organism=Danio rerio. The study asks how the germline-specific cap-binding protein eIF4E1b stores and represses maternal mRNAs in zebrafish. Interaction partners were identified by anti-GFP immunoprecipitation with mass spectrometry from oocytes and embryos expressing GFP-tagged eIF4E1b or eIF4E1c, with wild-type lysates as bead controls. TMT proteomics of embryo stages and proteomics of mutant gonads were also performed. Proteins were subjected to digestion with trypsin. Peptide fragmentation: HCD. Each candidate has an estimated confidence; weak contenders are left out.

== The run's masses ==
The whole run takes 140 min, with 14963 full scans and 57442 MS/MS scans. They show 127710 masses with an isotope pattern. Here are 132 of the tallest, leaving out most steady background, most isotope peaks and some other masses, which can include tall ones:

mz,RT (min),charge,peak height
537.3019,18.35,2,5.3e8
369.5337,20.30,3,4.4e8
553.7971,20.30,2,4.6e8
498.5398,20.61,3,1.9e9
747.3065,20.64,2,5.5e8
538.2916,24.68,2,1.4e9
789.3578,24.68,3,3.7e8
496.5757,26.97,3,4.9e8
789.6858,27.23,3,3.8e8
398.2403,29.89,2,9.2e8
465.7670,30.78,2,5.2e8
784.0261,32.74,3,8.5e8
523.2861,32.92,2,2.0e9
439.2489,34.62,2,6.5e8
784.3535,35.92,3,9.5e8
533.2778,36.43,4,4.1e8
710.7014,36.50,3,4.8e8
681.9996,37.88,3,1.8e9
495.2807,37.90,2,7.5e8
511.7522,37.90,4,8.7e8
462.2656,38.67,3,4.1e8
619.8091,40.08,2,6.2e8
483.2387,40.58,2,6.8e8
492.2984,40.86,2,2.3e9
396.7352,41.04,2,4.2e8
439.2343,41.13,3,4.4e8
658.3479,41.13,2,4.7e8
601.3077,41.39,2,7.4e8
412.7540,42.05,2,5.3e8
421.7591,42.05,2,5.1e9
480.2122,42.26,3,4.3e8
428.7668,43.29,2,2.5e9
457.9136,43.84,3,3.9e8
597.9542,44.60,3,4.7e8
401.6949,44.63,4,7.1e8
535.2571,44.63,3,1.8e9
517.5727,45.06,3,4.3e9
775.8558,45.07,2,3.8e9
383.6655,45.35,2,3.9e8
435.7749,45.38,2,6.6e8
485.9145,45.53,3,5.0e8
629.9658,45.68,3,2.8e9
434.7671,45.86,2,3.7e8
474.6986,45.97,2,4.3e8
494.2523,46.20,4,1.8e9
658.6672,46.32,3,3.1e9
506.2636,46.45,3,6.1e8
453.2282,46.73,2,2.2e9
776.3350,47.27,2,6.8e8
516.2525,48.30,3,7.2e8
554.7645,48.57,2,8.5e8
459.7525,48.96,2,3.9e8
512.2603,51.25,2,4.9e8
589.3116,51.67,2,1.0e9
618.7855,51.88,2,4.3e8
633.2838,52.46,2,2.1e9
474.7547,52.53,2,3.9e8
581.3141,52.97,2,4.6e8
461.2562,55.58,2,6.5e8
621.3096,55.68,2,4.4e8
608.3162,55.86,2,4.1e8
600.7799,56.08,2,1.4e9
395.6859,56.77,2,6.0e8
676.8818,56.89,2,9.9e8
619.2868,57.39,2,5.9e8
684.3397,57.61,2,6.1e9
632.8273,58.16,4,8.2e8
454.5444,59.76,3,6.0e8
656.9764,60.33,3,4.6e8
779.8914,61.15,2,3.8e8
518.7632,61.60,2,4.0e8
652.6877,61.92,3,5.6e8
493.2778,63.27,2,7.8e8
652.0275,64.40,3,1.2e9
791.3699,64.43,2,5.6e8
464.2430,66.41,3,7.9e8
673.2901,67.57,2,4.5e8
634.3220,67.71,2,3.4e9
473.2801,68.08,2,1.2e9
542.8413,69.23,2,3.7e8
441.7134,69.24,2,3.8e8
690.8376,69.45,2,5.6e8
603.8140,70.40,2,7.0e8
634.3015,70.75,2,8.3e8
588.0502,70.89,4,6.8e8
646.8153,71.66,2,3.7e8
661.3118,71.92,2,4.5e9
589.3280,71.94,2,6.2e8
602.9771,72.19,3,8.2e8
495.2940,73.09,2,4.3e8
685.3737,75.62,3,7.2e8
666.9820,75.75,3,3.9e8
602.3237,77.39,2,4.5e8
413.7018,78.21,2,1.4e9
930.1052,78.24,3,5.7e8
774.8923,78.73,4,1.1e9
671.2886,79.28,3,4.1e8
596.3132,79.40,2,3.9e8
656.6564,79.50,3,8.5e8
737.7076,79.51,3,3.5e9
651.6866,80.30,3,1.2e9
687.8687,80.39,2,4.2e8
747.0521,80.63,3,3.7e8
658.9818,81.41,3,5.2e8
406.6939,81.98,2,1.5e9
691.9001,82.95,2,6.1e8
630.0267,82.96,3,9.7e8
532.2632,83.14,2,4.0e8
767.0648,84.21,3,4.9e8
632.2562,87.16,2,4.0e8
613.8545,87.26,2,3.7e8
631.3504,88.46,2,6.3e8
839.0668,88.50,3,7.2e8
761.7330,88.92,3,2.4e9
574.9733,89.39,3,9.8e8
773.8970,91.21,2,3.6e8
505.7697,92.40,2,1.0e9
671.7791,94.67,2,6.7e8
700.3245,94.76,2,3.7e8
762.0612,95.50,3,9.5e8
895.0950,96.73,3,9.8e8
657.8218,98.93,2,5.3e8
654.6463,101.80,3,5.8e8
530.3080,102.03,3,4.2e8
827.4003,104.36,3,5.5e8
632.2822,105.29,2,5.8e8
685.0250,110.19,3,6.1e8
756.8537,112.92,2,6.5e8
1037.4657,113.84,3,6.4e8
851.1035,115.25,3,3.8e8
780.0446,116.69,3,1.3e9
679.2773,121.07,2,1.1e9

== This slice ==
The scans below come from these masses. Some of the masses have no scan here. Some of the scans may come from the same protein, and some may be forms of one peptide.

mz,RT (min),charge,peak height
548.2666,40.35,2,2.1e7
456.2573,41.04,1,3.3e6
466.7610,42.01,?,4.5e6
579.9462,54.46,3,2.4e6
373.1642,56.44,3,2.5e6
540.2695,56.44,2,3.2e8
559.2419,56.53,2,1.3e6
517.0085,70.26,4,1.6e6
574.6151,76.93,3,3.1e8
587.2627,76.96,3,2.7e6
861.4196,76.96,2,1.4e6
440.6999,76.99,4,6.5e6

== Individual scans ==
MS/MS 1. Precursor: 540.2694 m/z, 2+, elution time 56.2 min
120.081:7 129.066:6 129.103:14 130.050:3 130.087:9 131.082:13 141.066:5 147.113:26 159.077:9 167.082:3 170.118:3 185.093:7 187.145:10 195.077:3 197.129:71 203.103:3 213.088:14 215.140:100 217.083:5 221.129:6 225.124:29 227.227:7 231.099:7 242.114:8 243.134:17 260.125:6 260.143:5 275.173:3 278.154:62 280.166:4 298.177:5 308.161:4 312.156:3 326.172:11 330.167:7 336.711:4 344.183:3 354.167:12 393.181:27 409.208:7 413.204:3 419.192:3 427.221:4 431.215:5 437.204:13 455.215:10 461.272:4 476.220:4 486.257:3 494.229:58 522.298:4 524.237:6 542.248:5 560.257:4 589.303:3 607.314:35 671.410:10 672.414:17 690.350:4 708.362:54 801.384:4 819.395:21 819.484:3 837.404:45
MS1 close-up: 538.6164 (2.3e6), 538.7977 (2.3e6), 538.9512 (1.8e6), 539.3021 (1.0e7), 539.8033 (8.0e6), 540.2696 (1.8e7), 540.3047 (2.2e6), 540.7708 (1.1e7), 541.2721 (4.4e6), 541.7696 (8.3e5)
Peptide matches: {"ELETLTDMK": "99%"}
Protein: Myosin-9 isoform X1 (myh9b, A0AC58J082)
Ions assigned: 129.10 -> y1-18; 130.09 -> y1-17; 147.11 -> y1; 203.10 -> ET-28 internal; 213.09 -> ET-18 internal; 215.14 -> a2; 217.08 -> TD internal; 225.12 -> b2-18; 231.10 -> ET internal; 243.13 -> b2; 260.14 -> y2-18; 278.15 -> y2; 312.16 -> LTD-18 internal; 330.17 -> LTD internal; 344.18 -> a3; 354.17 -> b3-18; 393.18 -> y3; 431.22 -> TLTD internal; 455.22 -> b4-18; 476.22 -> y4-18; 494.23 -> y4; 589.30 -> y5-18; 607.31 -> y5; 690.35 -> y6-18; 708.36 -> y6; 819.40 -> y7-18; 837.40 -> y7

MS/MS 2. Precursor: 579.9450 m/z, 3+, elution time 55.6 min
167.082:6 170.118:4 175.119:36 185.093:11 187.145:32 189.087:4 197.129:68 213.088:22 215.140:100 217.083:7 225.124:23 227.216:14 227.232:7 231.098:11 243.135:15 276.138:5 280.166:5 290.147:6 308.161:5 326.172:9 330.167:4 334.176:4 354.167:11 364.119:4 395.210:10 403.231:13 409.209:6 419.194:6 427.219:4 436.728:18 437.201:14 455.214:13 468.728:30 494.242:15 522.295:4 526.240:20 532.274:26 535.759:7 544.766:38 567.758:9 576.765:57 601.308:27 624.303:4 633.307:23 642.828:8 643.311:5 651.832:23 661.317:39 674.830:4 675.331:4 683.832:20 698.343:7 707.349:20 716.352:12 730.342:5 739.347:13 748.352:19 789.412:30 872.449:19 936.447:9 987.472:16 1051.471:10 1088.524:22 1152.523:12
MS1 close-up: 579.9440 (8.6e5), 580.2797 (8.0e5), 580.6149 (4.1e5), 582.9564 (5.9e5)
Compared with scan 1, this peptide measures about 658.29 Da heavier. Recurring here: scan 1's b2. Moved by the same mass: that scan's y2 to 936.45 (y7 here), y3 to 1051.47 (y8 here), y4 to 1152.52 (y9 here).
Peptide matches: {"ELETLTDM[Oxidation]KEELDR": "99%"}
Protein: Myosin-9 isoform X1 (myh9b, A0AC58J082)
Ions assigned: 175.12 -> y1; 189.09 -> TD-28 internal; 213.09 -> ET-18 internal; 215.14 -> a2; 217.08 -> TD internal; 225.12 -> b2-18; 231.10 -> ET internal; 243.14 -> b2; 276.14 -> M[Oxidation]K internal; 290.15 -> y2; 330.17 -> LTD internal; 354.17 -> b3-18; 364.12 -> TDM[Oxidation] internal; 395.21 -> y6(2+); 403.23 -> y3; 436.73 -> y7-64(2+); 455.21 -> b4-18; 468.73 -> y7(2+); 494.24 -> y8-64(2+); 526.24 -> y8(2+); 532.27 -> y4; 544.77 -> y9-64(2+); 567.76 -> y9-18(2+); 576.77 -> y9(2+); 601.31 -> y10-64(2+); 624.30 -> y10-18(2+); 633.31 -> y10(2+); 643.31 -> y5-18; 651.83 -> y11-64(2+); 661.32 -> y5; 674.83 -> y11-18(2+); 675.33 -> y11-18(2+) iso1; 683.83 -> y11(2+); 716.35 -> y12-64(2+); 739.35 -> y12-18(2+); 748.35 -> y12(2+); 789.41 -> y6; 872.45 -> y7-64; 936.45 -> y7; 987.47 -> y8-64; 1051.47 -> y8; 1088.52 -> y9-64; 1152.52 -> y9

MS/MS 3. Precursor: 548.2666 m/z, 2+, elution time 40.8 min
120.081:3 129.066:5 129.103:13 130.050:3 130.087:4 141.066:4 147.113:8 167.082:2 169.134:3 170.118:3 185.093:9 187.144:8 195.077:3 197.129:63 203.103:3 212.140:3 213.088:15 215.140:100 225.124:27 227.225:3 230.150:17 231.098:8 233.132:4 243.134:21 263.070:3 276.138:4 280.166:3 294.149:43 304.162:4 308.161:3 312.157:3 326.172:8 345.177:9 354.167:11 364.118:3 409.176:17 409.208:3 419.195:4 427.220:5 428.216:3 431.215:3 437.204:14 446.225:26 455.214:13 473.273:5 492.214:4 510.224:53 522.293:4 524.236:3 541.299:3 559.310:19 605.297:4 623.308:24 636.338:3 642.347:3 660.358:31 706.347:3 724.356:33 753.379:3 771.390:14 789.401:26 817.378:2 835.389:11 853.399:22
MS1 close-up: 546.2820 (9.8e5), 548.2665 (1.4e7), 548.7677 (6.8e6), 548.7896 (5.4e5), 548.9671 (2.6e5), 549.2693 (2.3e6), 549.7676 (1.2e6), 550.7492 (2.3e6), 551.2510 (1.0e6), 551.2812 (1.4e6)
Against scan 1, the neutral mass is about 15.99 Da heavier. Recurring here: scan 1's b2 and y1. Shifted by that mass: that scan's y2 to 294.15, y3 to 409.18, y4 to 510.22, y5 to 623.31, y6 to 724.36.
Peptide matches: {"ELETLTDM[Oxidation]K": "99%"}
Protein: Myosin-9 isoform X1 (myh9b, A0AC58J082)
Ions assigned: 129.10 -> y1-18; 130.09 -> y1-17; 147.11 -> y1; 203.10 -> ET-28 internal; 213.09 -> ET-18 internal; 215.14 -> a2; 225.12 -> b2-18; 230.15 -> y2-64; 231.10 -> ET internal; 243.13 -> b2; 263.07 -> DM[Oxidation] internal; 276.14 -> y2-18; 294.15 -> y2; 312.16 -> y5(2+); 345.18 -> y3-64; 354.17 -> b3-18; 364.12 -> TDM[Oxidation] internal; 409.18 -> y3; 431.22 -> TLTD internal; 446.23 -> y4-64; 455.21 -> b4-18; 492.21 -> y4-18; 510.22 -> y4; 559.31 -> y5-64; 605.30 -> y5-18; 623.31 -> y5; 660.36 -> y6-64; 706.35 -> y6-18; 724.36 -> y6; 789.40 -> y7-64; 835.39 -> y7-18; 853.40 -> y7

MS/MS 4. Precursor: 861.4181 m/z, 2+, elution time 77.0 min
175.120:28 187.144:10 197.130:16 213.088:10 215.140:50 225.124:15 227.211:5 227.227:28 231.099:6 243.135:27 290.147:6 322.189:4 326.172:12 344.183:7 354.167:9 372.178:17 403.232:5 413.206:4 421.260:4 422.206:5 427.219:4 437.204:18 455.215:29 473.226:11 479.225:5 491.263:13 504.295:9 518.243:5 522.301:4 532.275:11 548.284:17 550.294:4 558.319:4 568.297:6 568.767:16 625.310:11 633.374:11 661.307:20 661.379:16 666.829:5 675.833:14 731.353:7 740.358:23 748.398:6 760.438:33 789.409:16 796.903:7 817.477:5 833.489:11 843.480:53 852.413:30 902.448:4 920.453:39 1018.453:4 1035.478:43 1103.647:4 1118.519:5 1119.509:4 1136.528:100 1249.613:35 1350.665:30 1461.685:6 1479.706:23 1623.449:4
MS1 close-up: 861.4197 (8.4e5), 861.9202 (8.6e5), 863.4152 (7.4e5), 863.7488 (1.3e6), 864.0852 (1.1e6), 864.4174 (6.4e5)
Compared with scan 2, the neutral mass is about 15.99 Da lighter. The peaks in common include that scan's b2, y1, y2, y3, y4 and y6. Moved by the same mass, divided by the ion's charge: scan 2's y7 to 920.45, y8 to 1035.48, y8(2+) to 518.24, y9 to 1136.53, y9(2+) to 568.77.
Peptide matches: {"ELETLTDMKEELDR": "99%"}
Protein: Myosin-9 isoform X1 (myh9b, A0AC58J082)
Ions assigned: 175.12 -> y1; 213.09 -> ET-18 internal; 215.14 -> a2; 225.12 -> b2-18; 231.10 -> ET internal; 243.14 -> b2; 290.15 -> y2; 344.18 -> a3; 354.17 -> b3-18; 372.18 -> b3; 403.23 -> y3; 455.22 -> b4-18; 473.23 -> b4; 518.24 -> y8(2+); 532.28 -> y4; 568.30 -> b5-18; 568.77 -> y9(2+); 625.31 -> y10(2+); 666.83 -> y11-18(2+); 675.83 -> y11(2+); 731.35 -> y12-18(2+); 740.36 -> y12(2+); 789.41 -> y6; 796.90 -> y13(2+); 852.41 -> prec-18(2+); 902.45 -> y7-18; 920.45 -> y7; 1018.45 -> y8-17; 1035.48 -> y8; 1118.52 -> y9-18; 1119.51 -> y9-17; 1136.53 -> y9; 1249.61 -> y10; 1350.67 -> y11; 1461.69 -> y12-18; 1479.71 -> y12

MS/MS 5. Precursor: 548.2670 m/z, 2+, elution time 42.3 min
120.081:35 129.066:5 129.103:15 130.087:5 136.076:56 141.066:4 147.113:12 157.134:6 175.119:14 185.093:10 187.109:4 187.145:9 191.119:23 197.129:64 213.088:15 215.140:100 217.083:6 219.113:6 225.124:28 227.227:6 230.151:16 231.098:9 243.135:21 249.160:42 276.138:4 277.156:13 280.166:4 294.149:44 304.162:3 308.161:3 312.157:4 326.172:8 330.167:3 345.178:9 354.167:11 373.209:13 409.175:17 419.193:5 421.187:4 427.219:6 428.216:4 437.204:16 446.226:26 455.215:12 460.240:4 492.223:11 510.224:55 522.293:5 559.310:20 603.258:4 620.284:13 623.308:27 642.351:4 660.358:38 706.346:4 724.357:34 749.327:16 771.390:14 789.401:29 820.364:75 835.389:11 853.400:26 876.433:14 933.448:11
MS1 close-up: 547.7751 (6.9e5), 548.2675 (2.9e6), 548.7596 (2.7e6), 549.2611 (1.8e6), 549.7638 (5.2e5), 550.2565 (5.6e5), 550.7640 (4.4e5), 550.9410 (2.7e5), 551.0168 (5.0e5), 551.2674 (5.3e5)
Same precursor as scan 3, but 2 min later. Recurring here: that scan's y1, y2, y3, y4, y5, y5(2+), y6 and y7.
Peptide matches: {"ELETLTDM[Oxidation]K": "99%"}
Protein: Myosin-9 isoform X1 (myh9b, A0AC58J082)
Ions assigned: 129.10 -> y1-18; 130.09 -> y1-17; 147.11 -> y1; 215.14 -> a2; 225.12 -> b2-18; 230.15 -> y2-64; 243.14 -> b2; 276.14 -> y2-18; 294.15 -> y2; 312.16 -> y5(2+); 330.17 -> LTD internal; 345.18 -> y3-64; 354.17 -> b3-18; 409.18 -> y3; 446.23 -> y4-64; 455.22 -> b4-18; 510.22 -> y4; 559.31 -> y5-64; 623.31 -> y5; 660.36 -> y6-64; 706.35 -> y6-18; 724.36 -> y6; 789.40 -> y7-64; 835.39 -> y7-18; 853.40 -> y7

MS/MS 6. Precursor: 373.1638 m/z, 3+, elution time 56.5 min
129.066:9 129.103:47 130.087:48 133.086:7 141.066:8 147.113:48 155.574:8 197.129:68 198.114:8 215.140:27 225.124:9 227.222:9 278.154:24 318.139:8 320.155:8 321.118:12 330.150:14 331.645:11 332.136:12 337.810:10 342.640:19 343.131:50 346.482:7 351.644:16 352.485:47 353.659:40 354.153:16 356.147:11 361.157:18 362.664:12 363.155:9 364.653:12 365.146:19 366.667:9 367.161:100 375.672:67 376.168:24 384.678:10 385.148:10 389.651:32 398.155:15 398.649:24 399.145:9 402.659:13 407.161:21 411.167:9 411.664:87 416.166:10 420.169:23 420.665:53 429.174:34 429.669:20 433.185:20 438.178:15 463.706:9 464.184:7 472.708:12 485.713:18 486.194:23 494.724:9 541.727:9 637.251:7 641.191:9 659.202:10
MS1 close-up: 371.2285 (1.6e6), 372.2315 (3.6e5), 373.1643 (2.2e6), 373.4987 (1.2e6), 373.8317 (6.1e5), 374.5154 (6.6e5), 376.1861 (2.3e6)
Peptide matches: {"ELETLTDMK and a calcium ion in place of two protons (+37.947 Da), position not fixed by the fragments": "90%"}
Protein: Myosin-9 isoform X1 (myh9b, A0AC58J082)
Ions assigned: 129.10 -> y1-18; 130.09 -> y1-17; 147.11 -> y1; 215.14 -> a2; 225.12 -> b2-18; 278.15 -> y2; 330.15 -> y8(3+); 367.16 -> prec-18(3+); 429.17 -> y7-18(2+); 429.67 -> y7-17(2+); 438.18 -> y7(2+); 485.71 -> y8-18(2+); 494.72 -> y8(2+)

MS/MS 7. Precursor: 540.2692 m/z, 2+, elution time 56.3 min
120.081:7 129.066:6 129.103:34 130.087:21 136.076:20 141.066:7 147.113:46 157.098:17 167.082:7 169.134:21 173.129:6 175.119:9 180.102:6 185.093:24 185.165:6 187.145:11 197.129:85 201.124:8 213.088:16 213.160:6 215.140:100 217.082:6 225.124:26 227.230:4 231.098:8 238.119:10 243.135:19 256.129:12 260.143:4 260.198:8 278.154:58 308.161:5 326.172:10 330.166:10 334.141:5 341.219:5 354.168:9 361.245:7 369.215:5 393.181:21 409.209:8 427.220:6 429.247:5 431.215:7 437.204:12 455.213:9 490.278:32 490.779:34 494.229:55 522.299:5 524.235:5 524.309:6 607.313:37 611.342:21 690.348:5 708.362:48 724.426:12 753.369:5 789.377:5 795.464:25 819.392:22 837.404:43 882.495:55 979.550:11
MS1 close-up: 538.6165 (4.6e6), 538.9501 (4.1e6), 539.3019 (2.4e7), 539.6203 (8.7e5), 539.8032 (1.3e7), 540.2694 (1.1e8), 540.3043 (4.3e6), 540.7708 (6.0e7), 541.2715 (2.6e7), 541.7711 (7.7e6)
Same precursor as scan 1 and at about the same time. Shared peaks include that scan's b2, y1, y2, y3, y4, y5, y6 and y7.
Peptide matches: {"ELETLTDMK": "99%"}
Protein: Myosin-9 isoform X1 (myh9b, A0AC58J082)
Ions assigned: 129.10 -> y1-18; 130.09 -> y1-17; 147.11 -> y1; 213.09 -> ET-18 internal; 215.14 -> a2; 217.08 -> TD internal; 225.12 -> b2-18; 231.10 -> ET internal; 243.14 -> b2; 260.14 -> y2-18; 278.15 -> y2; 330.17 -> LTD internal; 354.17 -> b3-18; 393.18 -> y3; 431.22 -> TLTD internal; 455.21 -> b4-18; 494.23 -> y4; 607.31 -> y5; 690.35 -> y6-18; 708.36 -> y6; 819.39 -> y7-18; 837.40 -> y7

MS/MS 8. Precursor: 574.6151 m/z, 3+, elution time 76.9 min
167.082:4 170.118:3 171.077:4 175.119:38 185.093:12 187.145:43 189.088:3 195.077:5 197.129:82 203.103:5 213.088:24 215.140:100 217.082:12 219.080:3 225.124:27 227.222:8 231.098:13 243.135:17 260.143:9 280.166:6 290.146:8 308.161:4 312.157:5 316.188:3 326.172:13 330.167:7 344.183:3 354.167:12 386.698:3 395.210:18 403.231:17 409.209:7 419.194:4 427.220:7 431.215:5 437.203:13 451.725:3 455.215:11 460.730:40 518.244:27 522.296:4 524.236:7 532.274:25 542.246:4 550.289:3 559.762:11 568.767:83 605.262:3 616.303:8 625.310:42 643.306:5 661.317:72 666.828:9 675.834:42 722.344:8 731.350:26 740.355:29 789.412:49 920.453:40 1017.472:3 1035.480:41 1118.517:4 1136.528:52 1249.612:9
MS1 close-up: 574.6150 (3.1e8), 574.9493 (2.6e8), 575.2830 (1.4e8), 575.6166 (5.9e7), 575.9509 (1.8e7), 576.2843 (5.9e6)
The same neutral mass as scan 4, in a different charge state and at about the same time. The peaks in common include scan 4's y8, y8(2+), y9, y9(2+), y10, y10(2+), y11(2+) and y12(2+).
Peptide matches: {"ELETLTDMKEELDR": "99%"}
Protein: Myosin-9 isoform X1 (myh9b, A0AC58J082)
Ions assigned: 175.12 -> y1; 189.09 -> TD-28 internal; 203.10 -> ET-28 internal; 213.09 -> ET-18 internal; 215.14 -> a2; 217.08 -> TD internal; 225.12 -> b2-18; 231.10 -> ET internal; 243.14 -> b2; 260.14 -> MK internal; 290.15 -> y2; 312.16 -> LTD-18 internal; 316.19 -> TLT internal; 330.17 -> LTD internal; 344.18 -> a3; 354.17 -> b3-18; 386.70 -> y6-17(2+); 395.21 -> y6(2+); 403.23 -> y3; 431.22 -> TLTD internal; 451.73 -> y7-18(2+); 455.22 -> b4-18; 460.73 -> y7(2+); 518.24 -> y8(2+); 532.27 -> y4; 559.76 -> y9-18(2+); 568.77 -> y9(2+); 616.30 -> y10-18(2+); 625.31 -> y10(2+); 643.31 -> y5-18; 661.32 -> y5; 666.83 -> y11-18(2+); 675.83 -> y11(2+); 731.35 -> y12-18(2+); 740.36 -> y12(2+); 789.41 -> y6; 920.45 -> y7; 1017.47 -> y8-18; 1035.48 -> y8; 1118.52 -> y9-18; 1136.53 -> y9; 1249.61 -> y10

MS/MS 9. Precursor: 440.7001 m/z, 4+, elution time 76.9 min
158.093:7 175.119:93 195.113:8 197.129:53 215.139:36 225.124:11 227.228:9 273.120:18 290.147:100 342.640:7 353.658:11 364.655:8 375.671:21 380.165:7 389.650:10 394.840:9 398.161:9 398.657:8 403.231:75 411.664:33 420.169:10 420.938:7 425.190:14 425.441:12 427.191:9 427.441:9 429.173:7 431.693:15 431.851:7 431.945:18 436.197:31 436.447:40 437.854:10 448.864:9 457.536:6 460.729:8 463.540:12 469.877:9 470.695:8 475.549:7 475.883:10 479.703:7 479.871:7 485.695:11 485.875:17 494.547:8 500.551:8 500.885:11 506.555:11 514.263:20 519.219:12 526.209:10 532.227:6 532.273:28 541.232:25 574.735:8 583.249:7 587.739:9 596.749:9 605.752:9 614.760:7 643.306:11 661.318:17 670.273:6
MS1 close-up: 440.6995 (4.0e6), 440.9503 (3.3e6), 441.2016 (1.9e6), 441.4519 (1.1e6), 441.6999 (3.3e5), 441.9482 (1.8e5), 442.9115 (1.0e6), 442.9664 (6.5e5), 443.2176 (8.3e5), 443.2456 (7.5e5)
Relative to scan 8, this peptide measures about 37.95 Da heavier. Shared peaks include scan 8's y1, y2, y3, y4, y5 and y7(2+). Shifted by that mass, divided by the ion's charge: that scan's y9(2+) to 587.74.
Peptide matches: {"ELETLTDMKEELDR plus a calcium ion in place of two protons (+37.947 Da), site not determined": "90%"}
Protein: Myosin-9 isoform X1 (myh9b, A0AC58J082)
Ions assigned: 158.09 -> y1-17; 175.12 -> y1; 215.14 -> a2; 225.12 -> b2-18; 273.12 -> y2-17; 290.15 -> y2; 380.17 -> y12(4+); 403.23 -> y3; 436.20 -> prec-18(4+); 436.45 -> prec-17(4+); 460.73 -> y7(2+); 463.54 -> y11(3+); 506.56 -> y12(3+); 514.26 -> y4-18; 532.27 -> y4; 541.23 -> b9-18(2+); 587.74 -> y9(2+); 605.75 -> b10-18(2+); 614.76 -> b10(2+); 643.31 -> y5-18; 661.32 -> y5; 670.27 -> b11-18(2+)

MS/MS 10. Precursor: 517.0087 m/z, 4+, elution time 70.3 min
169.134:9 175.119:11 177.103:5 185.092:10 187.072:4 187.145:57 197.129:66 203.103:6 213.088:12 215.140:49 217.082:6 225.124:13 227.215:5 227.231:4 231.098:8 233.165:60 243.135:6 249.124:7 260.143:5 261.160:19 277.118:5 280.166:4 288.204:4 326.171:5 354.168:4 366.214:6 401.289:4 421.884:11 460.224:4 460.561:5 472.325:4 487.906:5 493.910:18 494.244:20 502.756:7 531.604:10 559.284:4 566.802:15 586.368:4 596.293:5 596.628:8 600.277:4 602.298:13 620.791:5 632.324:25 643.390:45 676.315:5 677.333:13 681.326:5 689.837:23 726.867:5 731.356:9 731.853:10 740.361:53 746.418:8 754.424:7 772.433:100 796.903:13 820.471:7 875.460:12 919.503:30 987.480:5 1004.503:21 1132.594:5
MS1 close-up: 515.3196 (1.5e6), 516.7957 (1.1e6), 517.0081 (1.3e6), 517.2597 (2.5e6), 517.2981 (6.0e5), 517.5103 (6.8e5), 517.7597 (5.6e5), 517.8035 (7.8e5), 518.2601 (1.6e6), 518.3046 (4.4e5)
Relative to scan 8, the neutral mass is about 343.18 Da heavier. Shared peaks include that scan's b2. Shifted by that mass, divided by the ion's charge: that scan's y3 to 746.42 (y6 here), y4 to 875.46 (y7 here), y5 to 1004.50 (y8 here), y6 to 1132.59 (y9 here), y6(2+) to 566.80 (y9(2+) here).
Peptide matches: {"ELETLTDMKEELDRTNK": "99%"}
Protein: Myosin-9 isoform X1 (myh9b, A0AC58J082)
Ions assigned: 203.10 -> ET-28 internal; 213.09 -> ET-18 internal; 215.14 -> a2; 217.08 -> TD internal; 225.12 -> b2-18; 231.10 -> ET internal; 243.14 -> b2; 260.14 -> MK internal; 354.17 -> b3-18; 421.88 -> y10(3+); 460.22 -> y11(3+); 460.56 -> y11(3+) iso1; 493.91 -> y12(3+); 494.24 -> y8-17(2+); 502.76 -> y8(2+); 531.60 -> y13(3+); 566.80 -> y9(2+); 602.30 -> b15(3+); 632.32 -> y10(2+); 681.33 -> y11-17(2+); 689.84 -> y11(2+); 731.36 -> y12-18(2+); 731.85 -> y12-17(2+); 740.36 -> y12(2+); 746.42 -> y6; 796.90 -> y13(2+); 875.46 -> y7; 987.48 -> y8-17; 1004.50 -> y8; 1132.59 -> y9

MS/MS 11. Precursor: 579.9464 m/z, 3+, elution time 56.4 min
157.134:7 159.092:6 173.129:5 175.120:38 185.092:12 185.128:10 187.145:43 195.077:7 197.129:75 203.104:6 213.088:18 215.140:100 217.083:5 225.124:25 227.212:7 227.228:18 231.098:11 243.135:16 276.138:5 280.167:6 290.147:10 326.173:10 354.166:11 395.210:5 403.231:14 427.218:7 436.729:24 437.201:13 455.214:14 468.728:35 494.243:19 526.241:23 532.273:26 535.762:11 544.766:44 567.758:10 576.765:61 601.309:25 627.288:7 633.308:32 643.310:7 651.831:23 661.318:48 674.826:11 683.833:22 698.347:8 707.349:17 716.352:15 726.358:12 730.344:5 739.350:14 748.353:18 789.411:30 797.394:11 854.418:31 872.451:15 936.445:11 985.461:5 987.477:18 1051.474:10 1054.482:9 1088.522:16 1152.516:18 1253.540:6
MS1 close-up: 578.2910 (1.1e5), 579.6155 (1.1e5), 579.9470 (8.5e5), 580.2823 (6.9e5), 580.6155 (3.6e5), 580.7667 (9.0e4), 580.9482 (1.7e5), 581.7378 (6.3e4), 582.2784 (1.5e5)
Same precursor as scan 2. Recurring here: that scan's y7(2+), y8, y8(2+), y9, y9(2+), y10(2+), y11(2+) and y12(2+).
Peptide matches: {"ELETLTDM[Oxidation]KEELDR": "99%"}
Protein: Myosin-9 isoform X1 (myh9b, A0AC58J082)
Ions assigned: 175.12 -> y1; 203.10 -> ET-28 internal; 213.09 -> ET-18 internal; 215.14 -> a2; 217.08 -> TD internal; 225.12 -> b2-18; 231.10 -> ET internal; 243.14 -> b2; 276.14 -> M[Oxidation]K internal; 290.15 -> y2; 354.17 -> b3-18; 395.21 -> y6(2+); 403.23 -> y3; 436.73 -> y7-64(2+); 455.21 -> b4-18; 468.73 -> y7(2+); 494.24 -> y8-64(2+); 526.24 -> y8(2+); 532.27 -> y4; 544.77 -> y9-64(2+); 567.76 -> y9-18(2+); 576.77 -> y9(2+); 601.31 -> y10-64(2+); 633.31 -> y10(2+); 643.31 -> y5-18; 651.83 -> y11-64(2+); 661.32 -> y5; 674.83 -> y11-18(2+); 683.83 -> y11(2+); 716.35 -> y12-64(2+); 739.35 -> y12-18(2+); 748.35 -> y12(2+); 789.41 -> y6; 872.45 -> y7-64; 936.45 -> y7; 987.48 -> y8-64; 1051.47 -> y8; 1088.52 -> y9-64; 1152.52 -> y9

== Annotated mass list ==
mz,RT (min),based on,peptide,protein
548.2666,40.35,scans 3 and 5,ELETLTDM[Oxidation]K,myh9b
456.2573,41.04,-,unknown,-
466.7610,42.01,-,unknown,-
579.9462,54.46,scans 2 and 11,ELETLTDM[Oxidation]KEELDR,myh9b
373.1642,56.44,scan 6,"ELETLTDMK and a calcium ion in place of two protons (+37.947 Da), position not fixed by the fragments",myh9b
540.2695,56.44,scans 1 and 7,ELETLTDMK,myh9b
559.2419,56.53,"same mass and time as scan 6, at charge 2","ELETLTDMK, carrying a calcium ion in place of two protons (+37.947 Da) at an undetermined site",myh9b
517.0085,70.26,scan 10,ELETLTDMKEELDRTNK,myh9b
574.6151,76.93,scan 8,ELETLTDMKEELDR,myh9b
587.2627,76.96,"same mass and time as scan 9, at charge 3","ELETLTDMKEELDR, carrying a calcium ion in place of two protons (+37.947 Da) at an undetermined site",myh9b
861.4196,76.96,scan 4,ELETLTDMKEELDR,myh9b
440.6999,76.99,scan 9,ELETLTDMKEELDR with a calcium ion in place of two protons (+37.947 Da) (unlocalised),myh9b

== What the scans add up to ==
- Scans 1, 2, 3, 4, 5, 6, 7, 8, 9, 10 and 11: 3 peptides of Myosin-9 isoform X1 (myh9b, A0AC58J082). These scans cover residues 1487-1503 of its 1960 residues.